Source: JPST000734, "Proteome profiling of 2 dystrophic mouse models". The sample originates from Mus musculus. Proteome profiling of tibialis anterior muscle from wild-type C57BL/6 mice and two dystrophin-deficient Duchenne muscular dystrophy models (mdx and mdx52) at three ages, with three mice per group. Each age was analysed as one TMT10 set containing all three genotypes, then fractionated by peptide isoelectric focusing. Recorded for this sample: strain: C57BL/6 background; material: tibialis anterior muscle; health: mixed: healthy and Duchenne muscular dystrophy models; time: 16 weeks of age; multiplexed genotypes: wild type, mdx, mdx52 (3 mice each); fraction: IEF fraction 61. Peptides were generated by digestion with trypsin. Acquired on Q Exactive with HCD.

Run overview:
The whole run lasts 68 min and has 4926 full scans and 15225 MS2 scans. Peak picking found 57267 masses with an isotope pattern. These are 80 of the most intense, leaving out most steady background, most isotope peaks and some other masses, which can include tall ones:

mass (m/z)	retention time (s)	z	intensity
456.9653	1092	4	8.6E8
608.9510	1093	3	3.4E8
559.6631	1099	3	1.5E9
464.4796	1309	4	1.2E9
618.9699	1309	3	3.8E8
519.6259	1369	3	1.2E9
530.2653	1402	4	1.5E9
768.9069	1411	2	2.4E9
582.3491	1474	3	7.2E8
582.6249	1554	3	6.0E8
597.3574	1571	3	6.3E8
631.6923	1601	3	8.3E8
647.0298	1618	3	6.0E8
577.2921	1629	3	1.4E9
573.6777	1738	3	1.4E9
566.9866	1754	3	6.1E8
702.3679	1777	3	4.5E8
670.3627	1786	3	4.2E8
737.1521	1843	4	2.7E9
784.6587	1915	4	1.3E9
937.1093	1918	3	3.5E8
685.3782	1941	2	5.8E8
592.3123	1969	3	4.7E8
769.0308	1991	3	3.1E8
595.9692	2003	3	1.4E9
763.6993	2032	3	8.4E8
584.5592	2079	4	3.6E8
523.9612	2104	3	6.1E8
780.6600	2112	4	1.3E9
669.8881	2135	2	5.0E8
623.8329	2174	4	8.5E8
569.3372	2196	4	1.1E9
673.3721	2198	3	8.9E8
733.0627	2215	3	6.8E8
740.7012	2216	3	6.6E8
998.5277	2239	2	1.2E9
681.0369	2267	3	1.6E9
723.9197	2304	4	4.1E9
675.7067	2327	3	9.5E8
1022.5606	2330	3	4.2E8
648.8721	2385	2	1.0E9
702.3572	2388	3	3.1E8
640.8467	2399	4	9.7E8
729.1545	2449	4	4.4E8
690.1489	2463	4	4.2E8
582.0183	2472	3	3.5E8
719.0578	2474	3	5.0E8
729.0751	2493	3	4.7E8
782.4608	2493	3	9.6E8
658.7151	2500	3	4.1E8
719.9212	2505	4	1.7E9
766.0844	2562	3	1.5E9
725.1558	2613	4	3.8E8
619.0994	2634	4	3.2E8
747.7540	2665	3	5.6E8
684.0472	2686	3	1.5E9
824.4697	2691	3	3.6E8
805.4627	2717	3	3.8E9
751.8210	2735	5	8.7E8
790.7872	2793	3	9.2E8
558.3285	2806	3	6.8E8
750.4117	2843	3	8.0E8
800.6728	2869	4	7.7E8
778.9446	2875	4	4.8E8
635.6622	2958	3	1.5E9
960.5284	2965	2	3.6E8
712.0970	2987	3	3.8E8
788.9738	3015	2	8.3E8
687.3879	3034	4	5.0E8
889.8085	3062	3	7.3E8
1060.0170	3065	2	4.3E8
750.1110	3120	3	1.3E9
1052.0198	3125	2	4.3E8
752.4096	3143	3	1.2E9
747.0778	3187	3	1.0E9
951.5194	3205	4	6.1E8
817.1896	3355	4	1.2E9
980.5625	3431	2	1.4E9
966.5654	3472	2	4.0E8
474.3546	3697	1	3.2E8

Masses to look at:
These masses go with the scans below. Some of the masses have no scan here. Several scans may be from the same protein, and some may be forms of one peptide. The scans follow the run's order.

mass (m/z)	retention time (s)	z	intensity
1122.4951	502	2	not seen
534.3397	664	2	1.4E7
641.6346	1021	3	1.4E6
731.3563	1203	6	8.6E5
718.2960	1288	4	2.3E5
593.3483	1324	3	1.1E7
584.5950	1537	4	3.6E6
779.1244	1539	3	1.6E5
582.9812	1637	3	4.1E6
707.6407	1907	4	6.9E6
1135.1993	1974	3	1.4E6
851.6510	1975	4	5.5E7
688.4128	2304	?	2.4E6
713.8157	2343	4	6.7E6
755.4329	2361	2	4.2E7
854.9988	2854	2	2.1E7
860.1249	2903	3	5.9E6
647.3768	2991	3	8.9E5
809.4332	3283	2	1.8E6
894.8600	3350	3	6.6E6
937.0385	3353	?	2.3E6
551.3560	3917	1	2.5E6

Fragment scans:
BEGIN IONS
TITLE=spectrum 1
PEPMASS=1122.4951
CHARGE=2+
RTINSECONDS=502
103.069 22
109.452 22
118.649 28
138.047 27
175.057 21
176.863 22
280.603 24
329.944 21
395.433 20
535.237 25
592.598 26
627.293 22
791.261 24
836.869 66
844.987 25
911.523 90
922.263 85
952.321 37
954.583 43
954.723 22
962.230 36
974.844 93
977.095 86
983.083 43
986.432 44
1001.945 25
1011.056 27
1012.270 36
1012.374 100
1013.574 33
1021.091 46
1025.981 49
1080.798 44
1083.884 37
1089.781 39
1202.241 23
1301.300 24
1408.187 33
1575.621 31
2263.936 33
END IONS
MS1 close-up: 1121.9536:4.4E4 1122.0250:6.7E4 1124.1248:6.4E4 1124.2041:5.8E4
Top hit: unknown

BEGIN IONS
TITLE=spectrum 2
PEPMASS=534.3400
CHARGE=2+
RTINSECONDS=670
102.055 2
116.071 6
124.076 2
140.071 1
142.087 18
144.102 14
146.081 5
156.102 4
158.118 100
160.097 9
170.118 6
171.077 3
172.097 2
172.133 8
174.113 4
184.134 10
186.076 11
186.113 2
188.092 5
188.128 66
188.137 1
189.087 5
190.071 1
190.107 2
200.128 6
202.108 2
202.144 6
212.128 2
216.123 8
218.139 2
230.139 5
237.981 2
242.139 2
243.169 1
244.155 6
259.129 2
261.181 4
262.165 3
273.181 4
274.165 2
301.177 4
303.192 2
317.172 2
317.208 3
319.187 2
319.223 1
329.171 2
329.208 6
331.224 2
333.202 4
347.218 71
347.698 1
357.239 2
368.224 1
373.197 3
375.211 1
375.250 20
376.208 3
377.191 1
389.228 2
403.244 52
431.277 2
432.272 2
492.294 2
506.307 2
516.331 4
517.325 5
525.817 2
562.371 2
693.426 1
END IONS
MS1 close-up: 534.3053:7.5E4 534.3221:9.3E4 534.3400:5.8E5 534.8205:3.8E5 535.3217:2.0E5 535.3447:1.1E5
Top hit: not identified

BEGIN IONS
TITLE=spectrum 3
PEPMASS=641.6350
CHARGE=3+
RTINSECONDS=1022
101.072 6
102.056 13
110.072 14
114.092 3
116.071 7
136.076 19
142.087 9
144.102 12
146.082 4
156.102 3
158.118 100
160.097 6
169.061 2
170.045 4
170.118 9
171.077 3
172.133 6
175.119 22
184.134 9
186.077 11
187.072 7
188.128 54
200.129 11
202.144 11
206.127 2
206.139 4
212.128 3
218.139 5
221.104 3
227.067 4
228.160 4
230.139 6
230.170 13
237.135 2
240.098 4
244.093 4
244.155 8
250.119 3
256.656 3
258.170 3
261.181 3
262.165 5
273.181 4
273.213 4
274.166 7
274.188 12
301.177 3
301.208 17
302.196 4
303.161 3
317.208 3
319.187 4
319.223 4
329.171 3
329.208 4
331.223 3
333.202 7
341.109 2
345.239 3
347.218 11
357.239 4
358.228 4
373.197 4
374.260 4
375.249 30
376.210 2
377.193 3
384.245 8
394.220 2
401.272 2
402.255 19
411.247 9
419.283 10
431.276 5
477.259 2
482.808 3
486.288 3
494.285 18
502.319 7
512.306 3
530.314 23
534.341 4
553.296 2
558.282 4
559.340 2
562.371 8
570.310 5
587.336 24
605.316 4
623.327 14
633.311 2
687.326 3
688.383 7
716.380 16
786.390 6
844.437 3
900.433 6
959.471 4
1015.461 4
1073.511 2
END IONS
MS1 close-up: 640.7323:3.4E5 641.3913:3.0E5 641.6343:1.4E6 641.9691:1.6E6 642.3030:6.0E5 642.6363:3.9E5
Top hit: (tmt)-ATQGEQDNYEM(ox)HVR
Conf.: 99%
Protein: Mediator of RNA polymerase II transcription subunit 22 (Med22, Q62276)
Peak assignments:
587.336: b(4)
530.314: b(3)
175.119: y(1)
136.076: immonium Y
402.255: b(2)
494.285: y(4)-CH4SO
301.208: b(1)
716.380: b(5)
110.072: immonium H
623.327: y(5)-CH4SO
230.170: whole tag
102.056: immonium E
274.188: y(2)
411.247: y(3)
384.245: b(2)-H2O
502.319: a(3)
688.383: a(5)
101.072: immonium Q
786.390: y(6)-CH4SO
900.433: y(7)-CH4SO
570.310: b(4)-NH3
959.471: b(7)
273.213: a(1)
558.282: y(4)
1015.461: y(8)-CH4SO
374.260: a(2)
512.306: b(3)-H2O
687.326: y(5)
844.437: b(6)
1073.511: b(8)
559.340: a(4)
206.127: y(3)(2+)
394.220: y(3)-NH3

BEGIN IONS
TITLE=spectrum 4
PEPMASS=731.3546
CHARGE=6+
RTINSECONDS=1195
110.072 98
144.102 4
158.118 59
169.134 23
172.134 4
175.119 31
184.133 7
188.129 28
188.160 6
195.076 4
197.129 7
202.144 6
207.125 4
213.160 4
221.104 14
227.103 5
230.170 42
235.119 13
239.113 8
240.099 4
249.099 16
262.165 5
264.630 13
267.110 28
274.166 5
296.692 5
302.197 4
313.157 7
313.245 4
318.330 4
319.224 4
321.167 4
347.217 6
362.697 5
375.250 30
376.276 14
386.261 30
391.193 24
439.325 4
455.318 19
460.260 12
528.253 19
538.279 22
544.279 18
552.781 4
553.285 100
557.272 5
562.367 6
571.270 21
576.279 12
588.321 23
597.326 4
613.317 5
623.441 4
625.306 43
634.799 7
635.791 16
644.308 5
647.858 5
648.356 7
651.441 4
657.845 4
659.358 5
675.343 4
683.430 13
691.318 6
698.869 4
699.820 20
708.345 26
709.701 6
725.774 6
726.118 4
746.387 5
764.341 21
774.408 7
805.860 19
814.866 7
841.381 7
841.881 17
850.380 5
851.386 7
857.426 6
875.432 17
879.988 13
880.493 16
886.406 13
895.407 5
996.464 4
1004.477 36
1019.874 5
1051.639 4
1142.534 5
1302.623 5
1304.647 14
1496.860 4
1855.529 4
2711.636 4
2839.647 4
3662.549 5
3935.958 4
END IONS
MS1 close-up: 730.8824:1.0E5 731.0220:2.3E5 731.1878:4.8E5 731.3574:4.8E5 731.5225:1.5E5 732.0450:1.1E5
Top hit: (tmt)-TEQASEEHEQETAAPEHEGTHPK(tmt)PVLTADM(ox)PHSER isolated at M+3
Conf.: 55%
Lower-ranked matches: (tmt)-TEQASEEHEQETAAPEHEGTHP(ox)K(tmt)PVLTADMPHSER isolated at M+3 (10%); (tmt)-TEQASEEHEQETAAPEHEGTHPK(tmt)P(ox)VLTADMPHSER isolated at M+3 (10%); (tmt)-TEQASEEHEQETAAP(ox)EHEGTHPK(tmt)PVLTADMPHSER isolated at M+3 (5%)
Too few site-determining ions to place the modification firmly.
Protein: A-kinase anchor protein 12 (Akap12, Q9WTQ5), if the peptide is right
Peak assignments for the first candidate:
110.072: immonium H
625.306: y(5)
230.170: whole tag
1004.477: b(7)
175.119: y(1)
708.345: y(6)-CH4SO
391.193: y(3)
588.321: b(3)
571.270: b(8)(2+)
764.341: b(11)(2+)
699.820: b(10)(2+)
805.860: b(12)-H2O(2+)
528.253: y(4)
875.432: b(6)
841.881: b(13)-H2O(2+)+i
635.791: b(9)(2+)
264.630: y(4)(2+)
460.260: b(2)
313.157: y(5)(2+)
841.381: b(13)-H2O(2+)
814.866: b(12)(2+)
857.426: b(6)-H2O
746.387: b(5)
659.358: b(4)
850.380: b(13)(2+)
651.441: int PK(tmt)PV
597.326: int PVLTAD

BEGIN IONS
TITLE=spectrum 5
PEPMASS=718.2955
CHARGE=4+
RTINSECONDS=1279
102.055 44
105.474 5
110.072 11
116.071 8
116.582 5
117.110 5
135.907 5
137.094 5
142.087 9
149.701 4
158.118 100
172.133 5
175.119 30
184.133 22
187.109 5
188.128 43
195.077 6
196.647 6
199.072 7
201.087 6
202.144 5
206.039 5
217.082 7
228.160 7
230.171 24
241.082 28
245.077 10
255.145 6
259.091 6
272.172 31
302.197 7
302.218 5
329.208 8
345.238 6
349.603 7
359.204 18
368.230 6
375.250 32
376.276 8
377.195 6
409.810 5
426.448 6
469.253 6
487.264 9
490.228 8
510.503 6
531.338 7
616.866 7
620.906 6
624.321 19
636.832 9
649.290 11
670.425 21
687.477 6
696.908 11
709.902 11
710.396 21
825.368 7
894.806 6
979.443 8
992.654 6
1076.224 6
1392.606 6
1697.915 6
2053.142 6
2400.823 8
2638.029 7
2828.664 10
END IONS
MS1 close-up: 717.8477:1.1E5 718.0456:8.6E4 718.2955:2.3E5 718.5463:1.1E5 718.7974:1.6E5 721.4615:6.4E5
Top hit: no peptide assigned

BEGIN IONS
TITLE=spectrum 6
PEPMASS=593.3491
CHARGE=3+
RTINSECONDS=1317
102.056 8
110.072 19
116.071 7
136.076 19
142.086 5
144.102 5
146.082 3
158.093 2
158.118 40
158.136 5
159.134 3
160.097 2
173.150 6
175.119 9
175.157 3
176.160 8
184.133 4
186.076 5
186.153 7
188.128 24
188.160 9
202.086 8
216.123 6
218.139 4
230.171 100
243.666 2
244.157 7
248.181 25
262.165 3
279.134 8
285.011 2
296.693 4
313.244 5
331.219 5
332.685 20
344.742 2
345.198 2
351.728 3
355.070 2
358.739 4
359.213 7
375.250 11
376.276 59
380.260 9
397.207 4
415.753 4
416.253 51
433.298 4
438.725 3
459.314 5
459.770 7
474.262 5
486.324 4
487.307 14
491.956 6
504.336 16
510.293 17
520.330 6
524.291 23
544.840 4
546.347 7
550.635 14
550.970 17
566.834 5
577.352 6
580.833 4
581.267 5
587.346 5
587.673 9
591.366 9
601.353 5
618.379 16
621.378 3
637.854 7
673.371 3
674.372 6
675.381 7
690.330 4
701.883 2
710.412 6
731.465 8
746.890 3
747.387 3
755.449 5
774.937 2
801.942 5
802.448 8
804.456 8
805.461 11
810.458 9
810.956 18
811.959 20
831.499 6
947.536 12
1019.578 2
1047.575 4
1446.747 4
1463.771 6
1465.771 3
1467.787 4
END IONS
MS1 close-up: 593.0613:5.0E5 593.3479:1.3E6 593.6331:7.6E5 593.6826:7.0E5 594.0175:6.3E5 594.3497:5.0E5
Top hit: (tmt)-EK(tmt)DSELNQK(tmt)
Conf.: 99%
Protein: Structural maintenance of chromosomes protein 1A (Smc1a, Q9CU62)
Peak assignments:
230.171: whole tag
376.276: y(1)
416.253: b(3)(2+)
524.291: b(5)(2+)
504.336: y(2)
618.379: y(3)
487.307: y(2)-NH3
947.536: y(6)
587.673: precursor-NH3(3+)
731.465: y(4)
102.056: immonium E
637.854: b(7)(2+)
359.213: b(1)
244.157: y(2)-NH3(2+)
459.770: b(4)(2+)
831.499: b(3)
710.412: y(8)(2+)
331.219: a(1)
587.346: precursor-H2O(3+)
601.353: y(3)-NH3
358.739: b(2)(2+)
486.324: y(2)-H2O
580.833: b(6)(2+)
1047.575: b(5)
701.883: b(8)(2+)
1019.578: a(5)

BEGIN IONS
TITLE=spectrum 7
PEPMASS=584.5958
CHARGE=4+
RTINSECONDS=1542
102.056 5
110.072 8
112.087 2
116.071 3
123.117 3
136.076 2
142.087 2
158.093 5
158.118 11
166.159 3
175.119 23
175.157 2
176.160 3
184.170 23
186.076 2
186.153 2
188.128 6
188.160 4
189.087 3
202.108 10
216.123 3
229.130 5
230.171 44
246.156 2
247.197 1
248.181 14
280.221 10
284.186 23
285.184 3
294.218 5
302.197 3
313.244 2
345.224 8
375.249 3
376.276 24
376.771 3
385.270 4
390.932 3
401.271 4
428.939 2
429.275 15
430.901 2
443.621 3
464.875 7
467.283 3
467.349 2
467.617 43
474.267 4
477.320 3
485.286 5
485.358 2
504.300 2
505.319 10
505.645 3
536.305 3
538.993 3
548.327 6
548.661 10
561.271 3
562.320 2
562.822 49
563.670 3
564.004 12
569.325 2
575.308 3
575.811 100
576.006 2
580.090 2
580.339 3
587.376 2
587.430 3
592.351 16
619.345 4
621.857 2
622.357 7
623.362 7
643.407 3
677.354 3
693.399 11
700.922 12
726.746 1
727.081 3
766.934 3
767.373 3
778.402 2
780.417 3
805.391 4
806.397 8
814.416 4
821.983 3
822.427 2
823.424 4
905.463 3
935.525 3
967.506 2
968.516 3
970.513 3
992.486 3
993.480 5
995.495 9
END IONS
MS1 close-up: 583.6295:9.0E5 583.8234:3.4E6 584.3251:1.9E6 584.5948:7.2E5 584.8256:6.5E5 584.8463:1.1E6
Top hit: (tmt)-K(tmt)PK(tmt)EDDLETSEK(tmt)
Conf.: 99%
Protein: A-kinase anchor protein 12 (Akap12, Q9WTQ5)
Peak assignments:
230.171: whole tag
467.617: b(6)(3+)
376.276: y(1)
592.351: y(3)
429.275: b(5)(3+)
700.922: b(6)(2+)
693.399: y(4)
505.319: y(2)
548.661: b(8)(3+)+i
548.327: b(8)(3+)
102.056: immonium E
294.218: b(1)(2+)
814.416: int PK(tmt)EDD
587.430: b(1)
935.525: y(6)
643.407: b(5)(2+)
821.983: b(8)(2+)
580.339: precursor-NH3(4+)
390.932: b(4)(3+)
580.090: precursor-H2O(4+)

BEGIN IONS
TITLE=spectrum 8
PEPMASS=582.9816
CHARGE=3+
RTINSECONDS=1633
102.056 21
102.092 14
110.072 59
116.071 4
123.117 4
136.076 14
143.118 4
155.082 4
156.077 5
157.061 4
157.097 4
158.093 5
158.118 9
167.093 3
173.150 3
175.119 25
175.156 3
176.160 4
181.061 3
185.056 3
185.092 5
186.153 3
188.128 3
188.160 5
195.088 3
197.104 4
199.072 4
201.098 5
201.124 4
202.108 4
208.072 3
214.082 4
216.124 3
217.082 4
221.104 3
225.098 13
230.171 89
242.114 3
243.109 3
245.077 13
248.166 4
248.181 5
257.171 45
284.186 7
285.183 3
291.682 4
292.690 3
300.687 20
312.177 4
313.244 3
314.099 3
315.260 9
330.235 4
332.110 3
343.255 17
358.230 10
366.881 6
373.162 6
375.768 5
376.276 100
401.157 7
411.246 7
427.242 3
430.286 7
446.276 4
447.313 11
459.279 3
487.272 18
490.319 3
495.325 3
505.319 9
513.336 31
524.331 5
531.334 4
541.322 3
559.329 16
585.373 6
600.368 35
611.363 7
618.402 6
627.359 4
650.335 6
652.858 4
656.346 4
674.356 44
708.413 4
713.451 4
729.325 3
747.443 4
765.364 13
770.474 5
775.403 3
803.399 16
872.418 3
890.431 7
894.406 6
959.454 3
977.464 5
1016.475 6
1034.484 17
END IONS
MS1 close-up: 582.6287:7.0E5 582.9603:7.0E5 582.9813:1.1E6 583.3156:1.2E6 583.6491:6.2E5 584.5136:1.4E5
Top hit: (tmt)-ISEDESSGLSHK(tmt)
Conf.: 99%
Protein: Bridge-like lipid transfer protein family member 3B (Bltp3b, A2RSJ4)
Peak assignments:
376.276: y(1)
230.171: whole tag
110.072: immonium H
257.171: y(2)(2+)
674.356: b(4)
600.368: y(3)
513.336: y(2)
102.056: immonium E
300.687: y(3)(2+)
1034.484: b(8)
343.255: b(1)
559.329: b(3)
803.399: b(5)
225.098: int SH
245.077: int ED
315.260: a(1)
430.286: b(2)
890.431: b(6)
1016.475: b(8)-H2O
977.464: b(7)
770.474: y(5)
291.682: y(3)-H2O(2+)
713.451: y(4)
201.124: int LS
199.072: int SE-H2O
197.104: int SH-CO
656.346: b(4)-H2O
217.082: int SE
531.334: a(3)
872.418: b(6)-H2O
959.454: b(7)-H2O
495.325: y(2)-H2O
332.110: int SED
314.099: int SED-H2O
775.403: a(5)
541.322: b(3)-H2O
Probable second peptide in the scan: (tmt)-QEYDESGPSIVHR, charge 3, m/z 582.63; its peaks: y(1) 175.119, y(2) 312.177, y(3) 411.246, b(2) 487.272, y(4) 524.331, y(5) 611.363, b(3) 650.335, y(6) 708.413, b(4) 765.364, b(5) 894.406

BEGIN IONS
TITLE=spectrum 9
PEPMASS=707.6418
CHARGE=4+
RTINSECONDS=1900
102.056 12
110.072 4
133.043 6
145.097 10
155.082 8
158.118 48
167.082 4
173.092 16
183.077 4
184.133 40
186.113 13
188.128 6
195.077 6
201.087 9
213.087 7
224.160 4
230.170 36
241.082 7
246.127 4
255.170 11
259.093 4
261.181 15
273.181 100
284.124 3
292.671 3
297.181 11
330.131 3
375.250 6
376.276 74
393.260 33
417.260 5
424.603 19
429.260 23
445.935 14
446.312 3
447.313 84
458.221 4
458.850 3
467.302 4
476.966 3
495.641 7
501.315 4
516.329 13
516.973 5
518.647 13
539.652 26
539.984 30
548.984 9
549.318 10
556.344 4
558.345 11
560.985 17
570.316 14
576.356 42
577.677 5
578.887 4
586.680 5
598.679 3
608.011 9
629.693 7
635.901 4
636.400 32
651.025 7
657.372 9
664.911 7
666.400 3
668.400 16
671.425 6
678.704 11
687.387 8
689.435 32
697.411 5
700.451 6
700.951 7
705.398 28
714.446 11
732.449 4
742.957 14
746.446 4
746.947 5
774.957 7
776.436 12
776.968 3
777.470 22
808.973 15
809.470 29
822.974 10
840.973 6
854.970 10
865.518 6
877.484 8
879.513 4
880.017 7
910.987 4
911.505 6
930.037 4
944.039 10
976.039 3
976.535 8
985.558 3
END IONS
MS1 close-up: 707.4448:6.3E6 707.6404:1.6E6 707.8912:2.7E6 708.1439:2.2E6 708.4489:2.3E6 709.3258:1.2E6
Top hit: (tmt)-K(tmt)K(tmt)M(ox)EDGVGC(cam)LETAEEAK(tmt)
Conf.: 99%
Protein: Myosin-9 (Myh9, Q8VDD5)
Peak assignments:
447.313: y(2)
376.276: y(1)
576.356: y(3)
230.170: whole tag
705.398: y(4)
668.400: b(5)(2+)
570.316: b(9)(3+)
445.935: b(5)(3+)
776.436: y(5)
102.056: immonium E
558.345: y(3)-H2O
854.970: b(9)(2+)
608.011: b(10)(3+)
877.484: y(6)
687.387: y(4)-H2O
976.535: b(11)(2+)+i
774.957: b(8)(2+)
651.025: b(11)(3+)
911.505: b(10)(2+)
133.043: immonium C(cam)
516.973: b(8)(3+)
746.947: b(7)(2+)+i
224.160: y(2)(2+)
746.446: b(7)(2+)
976.039: b(11)(2+)
330.131: int AEE

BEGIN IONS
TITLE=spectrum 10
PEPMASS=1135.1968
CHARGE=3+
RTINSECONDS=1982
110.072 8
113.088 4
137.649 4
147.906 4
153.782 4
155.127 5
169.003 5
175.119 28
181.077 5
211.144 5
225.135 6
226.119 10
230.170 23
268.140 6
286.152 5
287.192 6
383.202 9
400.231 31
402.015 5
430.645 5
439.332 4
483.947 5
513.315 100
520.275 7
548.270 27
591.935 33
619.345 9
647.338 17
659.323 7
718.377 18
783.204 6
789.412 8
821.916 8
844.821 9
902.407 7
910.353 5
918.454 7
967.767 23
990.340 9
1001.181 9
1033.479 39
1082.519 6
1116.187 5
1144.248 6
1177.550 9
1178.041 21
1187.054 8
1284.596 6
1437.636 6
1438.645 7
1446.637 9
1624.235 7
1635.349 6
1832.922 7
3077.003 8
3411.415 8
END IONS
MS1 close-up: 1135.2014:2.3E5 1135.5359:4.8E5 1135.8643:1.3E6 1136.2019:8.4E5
Top hit: (tmt)-GTC(cam)VAAEDQRPINYC(cam)ETGLHNC(cam)DIPQR
Conf.: 90%
Protein: Nidogen-1 (Nid1, P10493)
Peak assignments:
513.315: y(4)
1033.479: b(8)
400.231: y(3)
175.119: y(1)
548.270: b(3)
230.170: whole tag
718.377: b(5)
647.338: b(4)
226.119: int PQ
1177.550: y(19)-NH3(2+)
383.202: y(3)-NH3
619.345: a(4)
789.412: b(6)
110.072: immonium H
918.454: b(7)
520.275: a(3)
659.323: b(10)(2+)
902.407: y(7)
1437.636: b(23)-NH3(2+)
287.192: b(1)
211.144: int PI
286.152: y(2)-NH3

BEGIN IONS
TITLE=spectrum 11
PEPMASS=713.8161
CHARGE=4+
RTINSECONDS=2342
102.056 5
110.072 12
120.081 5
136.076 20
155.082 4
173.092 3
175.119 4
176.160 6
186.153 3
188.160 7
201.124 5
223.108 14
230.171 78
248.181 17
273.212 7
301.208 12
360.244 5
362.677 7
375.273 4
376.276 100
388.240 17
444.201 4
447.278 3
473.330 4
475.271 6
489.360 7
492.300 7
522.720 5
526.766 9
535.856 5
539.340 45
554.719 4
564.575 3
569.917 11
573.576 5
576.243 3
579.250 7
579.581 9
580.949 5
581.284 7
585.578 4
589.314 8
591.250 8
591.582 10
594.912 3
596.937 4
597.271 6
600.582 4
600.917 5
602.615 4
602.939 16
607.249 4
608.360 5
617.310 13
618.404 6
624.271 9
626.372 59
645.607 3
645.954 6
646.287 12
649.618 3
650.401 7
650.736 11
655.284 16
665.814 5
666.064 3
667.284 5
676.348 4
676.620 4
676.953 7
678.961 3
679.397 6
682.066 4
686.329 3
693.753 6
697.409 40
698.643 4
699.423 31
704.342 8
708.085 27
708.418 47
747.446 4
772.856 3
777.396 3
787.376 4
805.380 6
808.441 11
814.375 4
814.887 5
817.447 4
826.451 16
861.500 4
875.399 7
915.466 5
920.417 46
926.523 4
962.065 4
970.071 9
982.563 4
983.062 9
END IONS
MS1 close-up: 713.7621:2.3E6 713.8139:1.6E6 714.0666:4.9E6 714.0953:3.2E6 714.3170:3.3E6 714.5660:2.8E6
Top hit: no confident match

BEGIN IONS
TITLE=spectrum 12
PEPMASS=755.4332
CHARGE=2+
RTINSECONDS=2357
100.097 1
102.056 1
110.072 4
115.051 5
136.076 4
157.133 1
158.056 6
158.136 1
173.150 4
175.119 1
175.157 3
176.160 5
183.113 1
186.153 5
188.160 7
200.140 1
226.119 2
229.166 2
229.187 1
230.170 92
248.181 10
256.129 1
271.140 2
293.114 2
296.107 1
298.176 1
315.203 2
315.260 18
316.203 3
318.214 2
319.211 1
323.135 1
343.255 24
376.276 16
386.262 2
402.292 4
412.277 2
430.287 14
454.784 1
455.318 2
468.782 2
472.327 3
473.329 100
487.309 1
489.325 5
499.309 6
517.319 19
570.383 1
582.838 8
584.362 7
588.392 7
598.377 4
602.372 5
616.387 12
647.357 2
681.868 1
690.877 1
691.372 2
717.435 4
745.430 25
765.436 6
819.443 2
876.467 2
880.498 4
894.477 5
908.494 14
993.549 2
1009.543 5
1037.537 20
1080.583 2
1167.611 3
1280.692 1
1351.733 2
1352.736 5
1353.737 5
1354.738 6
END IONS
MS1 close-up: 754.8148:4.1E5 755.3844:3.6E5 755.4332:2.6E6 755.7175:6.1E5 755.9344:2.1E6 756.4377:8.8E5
Top hit: (tmt)-LSSVEYEPK(tmt)
Conf.: 99%
Protein: Propionyl-CoA carboxylase alpha chain, mitochondrial (Pcca, Q91ZA3)
Peak assignments:
473.329: y(2)
230.170: whole tag
745.430: b(5)
343.255: b(1)
1037.537: b(7)
517.319: b(3)
315.260: a(1)
376.276: y(1)
908.494: b(6)
430.287: b(2)
616.387: b(4)
584.362: y(3)-H2O
588.392: a(4)
499.309: b(3)-H2O
765.436: y(4)
489.325: a(3)
602.372: y(3)
894.477: y(5)
1009.543: a(7)
717.435: a(5)
880.498: a(6)
402.292: a(2)
136.076: immonium Y
598.377: b(4)-H2O
1167.611: y(8)
993.549: y(6)
412.277: b(2)-H2O
455.318: y(2)-H2O
876.467: y(5)-H2O
293.114: int EY
1080.583: y(7)
102.056: immonium E

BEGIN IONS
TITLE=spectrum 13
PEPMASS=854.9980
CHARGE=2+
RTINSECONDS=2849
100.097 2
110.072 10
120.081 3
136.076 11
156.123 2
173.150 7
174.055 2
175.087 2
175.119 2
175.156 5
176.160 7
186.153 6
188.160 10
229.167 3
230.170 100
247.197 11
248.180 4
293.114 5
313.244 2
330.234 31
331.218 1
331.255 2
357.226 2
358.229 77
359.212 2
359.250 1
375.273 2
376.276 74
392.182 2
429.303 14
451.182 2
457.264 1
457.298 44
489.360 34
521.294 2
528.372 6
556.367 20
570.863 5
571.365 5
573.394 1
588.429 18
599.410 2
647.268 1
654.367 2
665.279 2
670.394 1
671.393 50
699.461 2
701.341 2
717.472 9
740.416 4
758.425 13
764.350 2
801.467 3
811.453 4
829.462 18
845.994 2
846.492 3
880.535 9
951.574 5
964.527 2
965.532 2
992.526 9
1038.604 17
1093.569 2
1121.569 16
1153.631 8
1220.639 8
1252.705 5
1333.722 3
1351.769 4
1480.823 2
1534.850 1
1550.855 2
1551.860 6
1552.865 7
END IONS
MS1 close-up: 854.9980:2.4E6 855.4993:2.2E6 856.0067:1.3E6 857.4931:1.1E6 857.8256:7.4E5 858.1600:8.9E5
Top hit: (tmt)-QVVDSAYEVIK(tmt)
Conf.: 99%
Protein: L-lactate dehydrogenase A chain (Ldha, P06151)
Peak assignments:
230.170: whole tag
358.229: b(1)
376.276: y(1)
671.393: b(4)
457.298: b(2)
489.360: y(2)
330.234: a(1)
556.367: b(3)
588.429: y(3)
829.462: b(6)
1038.604: y(7)
1121.569: b(8)
429.303: a(2)
758.425: b(5)
136.076: immonium Y
880.535: y(5)
992.526: b(7)
717.472: y(4)
1153.631: y(8)
1220.639: b(9)
528.372: a(3)
293.114: int YE
1252.705: y(9)
951.574: y(6)
811.453: b(6)-H2O
1351.769: y(10)
740.416: b(5)-H2O
1333.722: b(10)
846.492: precursor-NH3(2+)
801.467: a(6)
392.182: int YEV
654.367: b(4)-NH3
1093.569: a(8)
845.994: precursor-H2O(2+)
699.461: y(4)-H2O
451.182: int SAYE
964.527: a(7)
359.250: y(1)-NH3

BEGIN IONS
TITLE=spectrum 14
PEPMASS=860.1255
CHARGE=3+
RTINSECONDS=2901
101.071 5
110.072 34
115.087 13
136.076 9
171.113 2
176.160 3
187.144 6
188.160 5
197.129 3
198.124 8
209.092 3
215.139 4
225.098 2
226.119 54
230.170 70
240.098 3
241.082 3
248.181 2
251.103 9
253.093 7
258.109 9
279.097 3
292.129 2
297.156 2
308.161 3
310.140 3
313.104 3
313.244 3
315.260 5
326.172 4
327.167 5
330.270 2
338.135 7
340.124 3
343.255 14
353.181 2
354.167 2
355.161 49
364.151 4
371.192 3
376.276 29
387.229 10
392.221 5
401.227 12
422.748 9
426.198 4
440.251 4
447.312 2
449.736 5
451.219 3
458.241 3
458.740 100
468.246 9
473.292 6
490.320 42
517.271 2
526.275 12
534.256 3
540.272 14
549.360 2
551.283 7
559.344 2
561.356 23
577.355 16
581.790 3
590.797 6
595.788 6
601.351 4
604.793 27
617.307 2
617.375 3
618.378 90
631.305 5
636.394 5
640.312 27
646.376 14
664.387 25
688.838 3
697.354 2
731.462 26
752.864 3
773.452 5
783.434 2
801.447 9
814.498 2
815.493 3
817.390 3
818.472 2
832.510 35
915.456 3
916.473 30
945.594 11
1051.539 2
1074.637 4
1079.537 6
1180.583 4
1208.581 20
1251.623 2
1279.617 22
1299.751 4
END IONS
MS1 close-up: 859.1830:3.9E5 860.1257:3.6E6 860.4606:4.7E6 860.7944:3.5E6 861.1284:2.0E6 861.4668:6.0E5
Top hit: (tmt)-LFSSHDYEAPQEITLGANK(tmt)
Conf.: 99%
Protein: Peptidyl-prolyl cis-trans isomerase FKBP10 (Fkbp10, Q61576)
Peak assignments:
458.740: b(6)(2+)
618.378: y(4)
230.170: whole tag
226.119: int PQ
355.161: int PQE
490.320: b(2)
832.510: y(6)
110.072: immonium H
916.473: b(6)
376.276: y(1)
640.312: b(9)(2+)
604.793: b(8)(2+)
731.462: y(5)
664.387: b(4)
561.356: y(3)
1279.617: b(9)
1208.581: b(8)
577.355: b(3)
646.376: b(4)-H2O
540.272: b(7)(2+)
343.255: b(1)
401.227: b(5)(2+)
945.594: y(7)
251.103: int DY-CO
801.447: b(5)
258.109: int QE
468.246: int PQEI
136.076: immonium Y
198.124: int PQ-CO
253.093: int HD
187.144: int IT-CO
1079.537: b(7)
595.788: b(8)-H2O(2+)
773.452: a(5)
392.221: b(5)-H2O(2+)
315.260: a(1)
631.305: b(9)-H2O(2+)
449.736: b(6)-H2O(2+)
101.071: immonium Q
636.394: a(4)
1074.637: y(8)
1180.583: a(8)
1299.751: y(10)
426.198: int EAPQ
215.139: int IT
364.151: int YEA
601.351: y(4)-NH3
240.098: int QE-H2O
752.864: b(11)(2+)
817.390: b(12)(2+)
915.456: b(14)-H2O(2+)
279.097: int DY
197.129: int IT-H2O
371.192: int QEI
688.838: b(10)(2+)
340.124: int SHD
559.344: b(3)-H2O
549.360: a(3)
1051.539: a(7)
783.434: b(5)-H2O
814.498: y(6)-H2O
353.181: int QEI-H2O
297.156: int APQ
1251.623: a(9)
225.098: int SH
171.113: int LG

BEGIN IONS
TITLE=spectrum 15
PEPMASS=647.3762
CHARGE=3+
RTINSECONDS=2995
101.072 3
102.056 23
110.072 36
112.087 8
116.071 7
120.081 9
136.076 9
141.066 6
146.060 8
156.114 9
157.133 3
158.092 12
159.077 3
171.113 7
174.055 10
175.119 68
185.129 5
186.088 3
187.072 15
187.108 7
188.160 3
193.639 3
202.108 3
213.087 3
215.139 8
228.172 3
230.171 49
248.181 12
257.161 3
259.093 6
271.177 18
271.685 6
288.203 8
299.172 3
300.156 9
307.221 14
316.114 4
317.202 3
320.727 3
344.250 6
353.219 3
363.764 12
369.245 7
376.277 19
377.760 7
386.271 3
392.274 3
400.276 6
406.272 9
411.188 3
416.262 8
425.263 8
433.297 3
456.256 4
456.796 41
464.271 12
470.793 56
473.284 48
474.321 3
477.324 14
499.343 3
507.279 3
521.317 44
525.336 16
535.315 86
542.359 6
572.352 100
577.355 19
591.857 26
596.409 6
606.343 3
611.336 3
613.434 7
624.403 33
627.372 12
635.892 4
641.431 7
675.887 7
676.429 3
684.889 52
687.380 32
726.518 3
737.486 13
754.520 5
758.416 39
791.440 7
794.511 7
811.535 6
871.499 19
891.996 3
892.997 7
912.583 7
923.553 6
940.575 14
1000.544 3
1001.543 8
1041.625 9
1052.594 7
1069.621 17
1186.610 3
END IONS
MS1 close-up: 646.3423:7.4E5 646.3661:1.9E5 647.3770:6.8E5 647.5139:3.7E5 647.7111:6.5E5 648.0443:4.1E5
Top hit: (tmt)-RVGVLGEELADVGGALR
Conf.: 99%
Protein: Scavenger receptor class A member 5 (Scara5, Q8K299)
Peak assignments:
572.352: y(6)
535.315: b(8)(2+)
175.119: y(1)
470.793: b(7)(2+)
684.889: b(11)(2+)
230.171: whole tag
473.284: y(5)
758.416: y(8)
624.403: b(4)-NH3
687.380: y(7)
591.857: b(9)(2+)
102.056: immonium E
871.499: y(9)
271.177: y(2)-NH3
1069.621: b(8)
525.336: b(3)-NH3
187.072: int GE
940.575: b(7)
737.486: b(5)-NH3
158.092: y(1)-NH3
627.372: b(10)(2+)
1041.625: a(8)
406.272: b(6)(2+)
300.156: int LGE
112.087: immonium R-NH3
416.262: y(4)
288.203: y(2)
369.245: b(5)-NH3(2+)
613.434: a(4)
912.583: a(7)
794.511: b(6)-NH3
171.113: int LG
791.440: b(14)(2+)
1052.594: b(8)-NH3
377.760: b(5)(2+)
675.887: b(11)-H2O(2+)
641.431: b(4)
923.553: b(7)-NH3
271.685: b(3)(2+)
542.359: b(3)
811.535: b(6)
259.093: int EE
185.129: int LA
754.520: b(5)
456.256: y(5)-NH3
316.114: int GEE
1186.610: y(12)
159.077: int GE-CO
726.518: a(5)
157.133: int LA-CO
386.271: b(1)
1000.544: y(10)
186.088: int GGA
299.172: int GGAL
193.639: b(1)(2+)

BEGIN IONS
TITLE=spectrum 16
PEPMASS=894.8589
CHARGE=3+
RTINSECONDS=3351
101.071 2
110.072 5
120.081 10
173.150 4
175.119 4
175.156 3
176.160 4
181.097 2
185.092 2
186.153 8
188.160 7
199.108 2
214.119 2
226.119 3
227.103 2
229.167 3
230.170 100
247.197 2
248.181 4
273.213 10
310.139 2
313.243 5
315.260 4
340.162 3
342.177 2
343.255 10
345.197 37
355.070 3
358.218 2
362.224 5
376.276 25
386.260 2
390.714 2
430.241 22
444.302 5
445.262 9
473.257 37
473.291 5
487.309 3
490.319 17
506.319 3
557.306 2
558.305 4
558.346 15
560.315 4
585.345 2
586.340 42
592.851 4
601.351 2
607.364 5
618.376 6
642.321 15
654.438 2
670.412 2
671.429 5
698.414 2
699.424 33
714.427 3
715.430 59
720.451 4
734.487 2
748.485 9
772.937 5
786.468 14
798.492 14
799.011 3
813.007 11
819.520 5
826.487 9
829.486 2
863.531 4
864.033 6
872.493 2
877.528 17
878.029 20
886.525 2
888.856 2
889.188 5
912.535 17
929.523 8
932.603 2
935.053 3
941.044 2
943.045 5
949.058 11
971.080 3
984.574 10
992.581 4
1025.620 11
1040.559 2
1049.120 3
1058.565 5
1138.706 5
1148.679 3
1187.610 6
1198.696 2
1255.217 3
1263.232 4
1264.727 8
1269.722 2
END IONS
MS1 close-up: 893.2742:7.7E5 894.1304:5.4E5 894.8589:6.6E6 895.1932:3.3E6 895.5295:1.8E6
Top hit: no reliable match

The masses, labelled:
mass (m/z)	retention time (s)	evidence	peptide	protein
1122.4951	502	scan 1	no label	-
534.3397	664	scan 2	no label	-
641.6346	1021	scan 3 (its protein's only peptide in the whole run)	(tmt)-ATQGEQDNYEM(ox)HVR	Med22 (rests on one peptide)
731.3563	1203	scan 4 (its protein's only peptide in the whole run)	(tmt)-TEQASEEHEQETAAPEHEGTHPK(tmt)PVLTADM(ox)PHSER isolated at M+3 (uncertain)	Akap12, if the peptide is right (rests on one peptide)
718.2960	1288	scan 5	no label	-
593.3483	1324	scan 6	(tmt)-EK(tmt)DSELNQK(tmt)	Smc1a
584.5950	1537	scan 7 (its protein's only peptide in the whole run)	(tmt)-K(tmt)PK(tmt)EDDLETSEK(tmt)	Akap12 (rests on one peptide)
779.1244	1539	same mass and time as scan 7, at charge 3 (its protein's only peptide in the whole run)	(tmt)-K(tmt)PK(tmt)EDDLETSEK(tmt)	Akap12 (rests on one peptide)
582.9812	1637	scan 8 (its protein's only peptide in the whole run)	(tmt)-ISEDESSGLSHK(tmt)	Bltp3b (rests on one peptide)
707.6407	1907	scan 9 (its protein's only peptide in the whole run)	(tmt)-K(tmt)K(tmt)M(ox)EDGVGC(cam)LETAEEAK(tmt)	Myh9 (rests on one peptide)
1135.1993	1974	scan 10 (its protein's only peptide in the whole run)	(tmt)-GTC(cam)VAAEDQRPINYC(cam)ETGLHNC(cam)DIPQR	Nid1 (rests on one peptide)
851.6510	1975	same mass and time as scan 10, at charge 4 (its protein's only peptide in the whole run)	(tmt)-GTC(cam)VAAEDQRPINYC(cam)ETGLHNC(cam)DIPQR	Nid1 (rests on one peptide)
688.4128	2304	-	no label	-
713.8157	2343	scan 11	no label	-
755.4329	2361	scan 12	(tmt)-LSSVEYEPK(tmt)	Pcca
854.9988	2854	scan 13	(tmt)-QVVDSAYEVIK(tmt)	Ldha
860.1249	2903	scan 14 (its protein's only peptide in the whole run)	(tmt)-LFSSHDYEAPQEITLGANK(tmt)	Fkbp10 (rests on one peptide)
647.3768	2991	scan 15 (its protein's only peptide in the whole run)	(tmt)-RVGVLGEELADVGGALR	Scara5 (rests on one peptide)
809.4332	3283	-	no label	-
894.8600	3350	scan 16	no label	-
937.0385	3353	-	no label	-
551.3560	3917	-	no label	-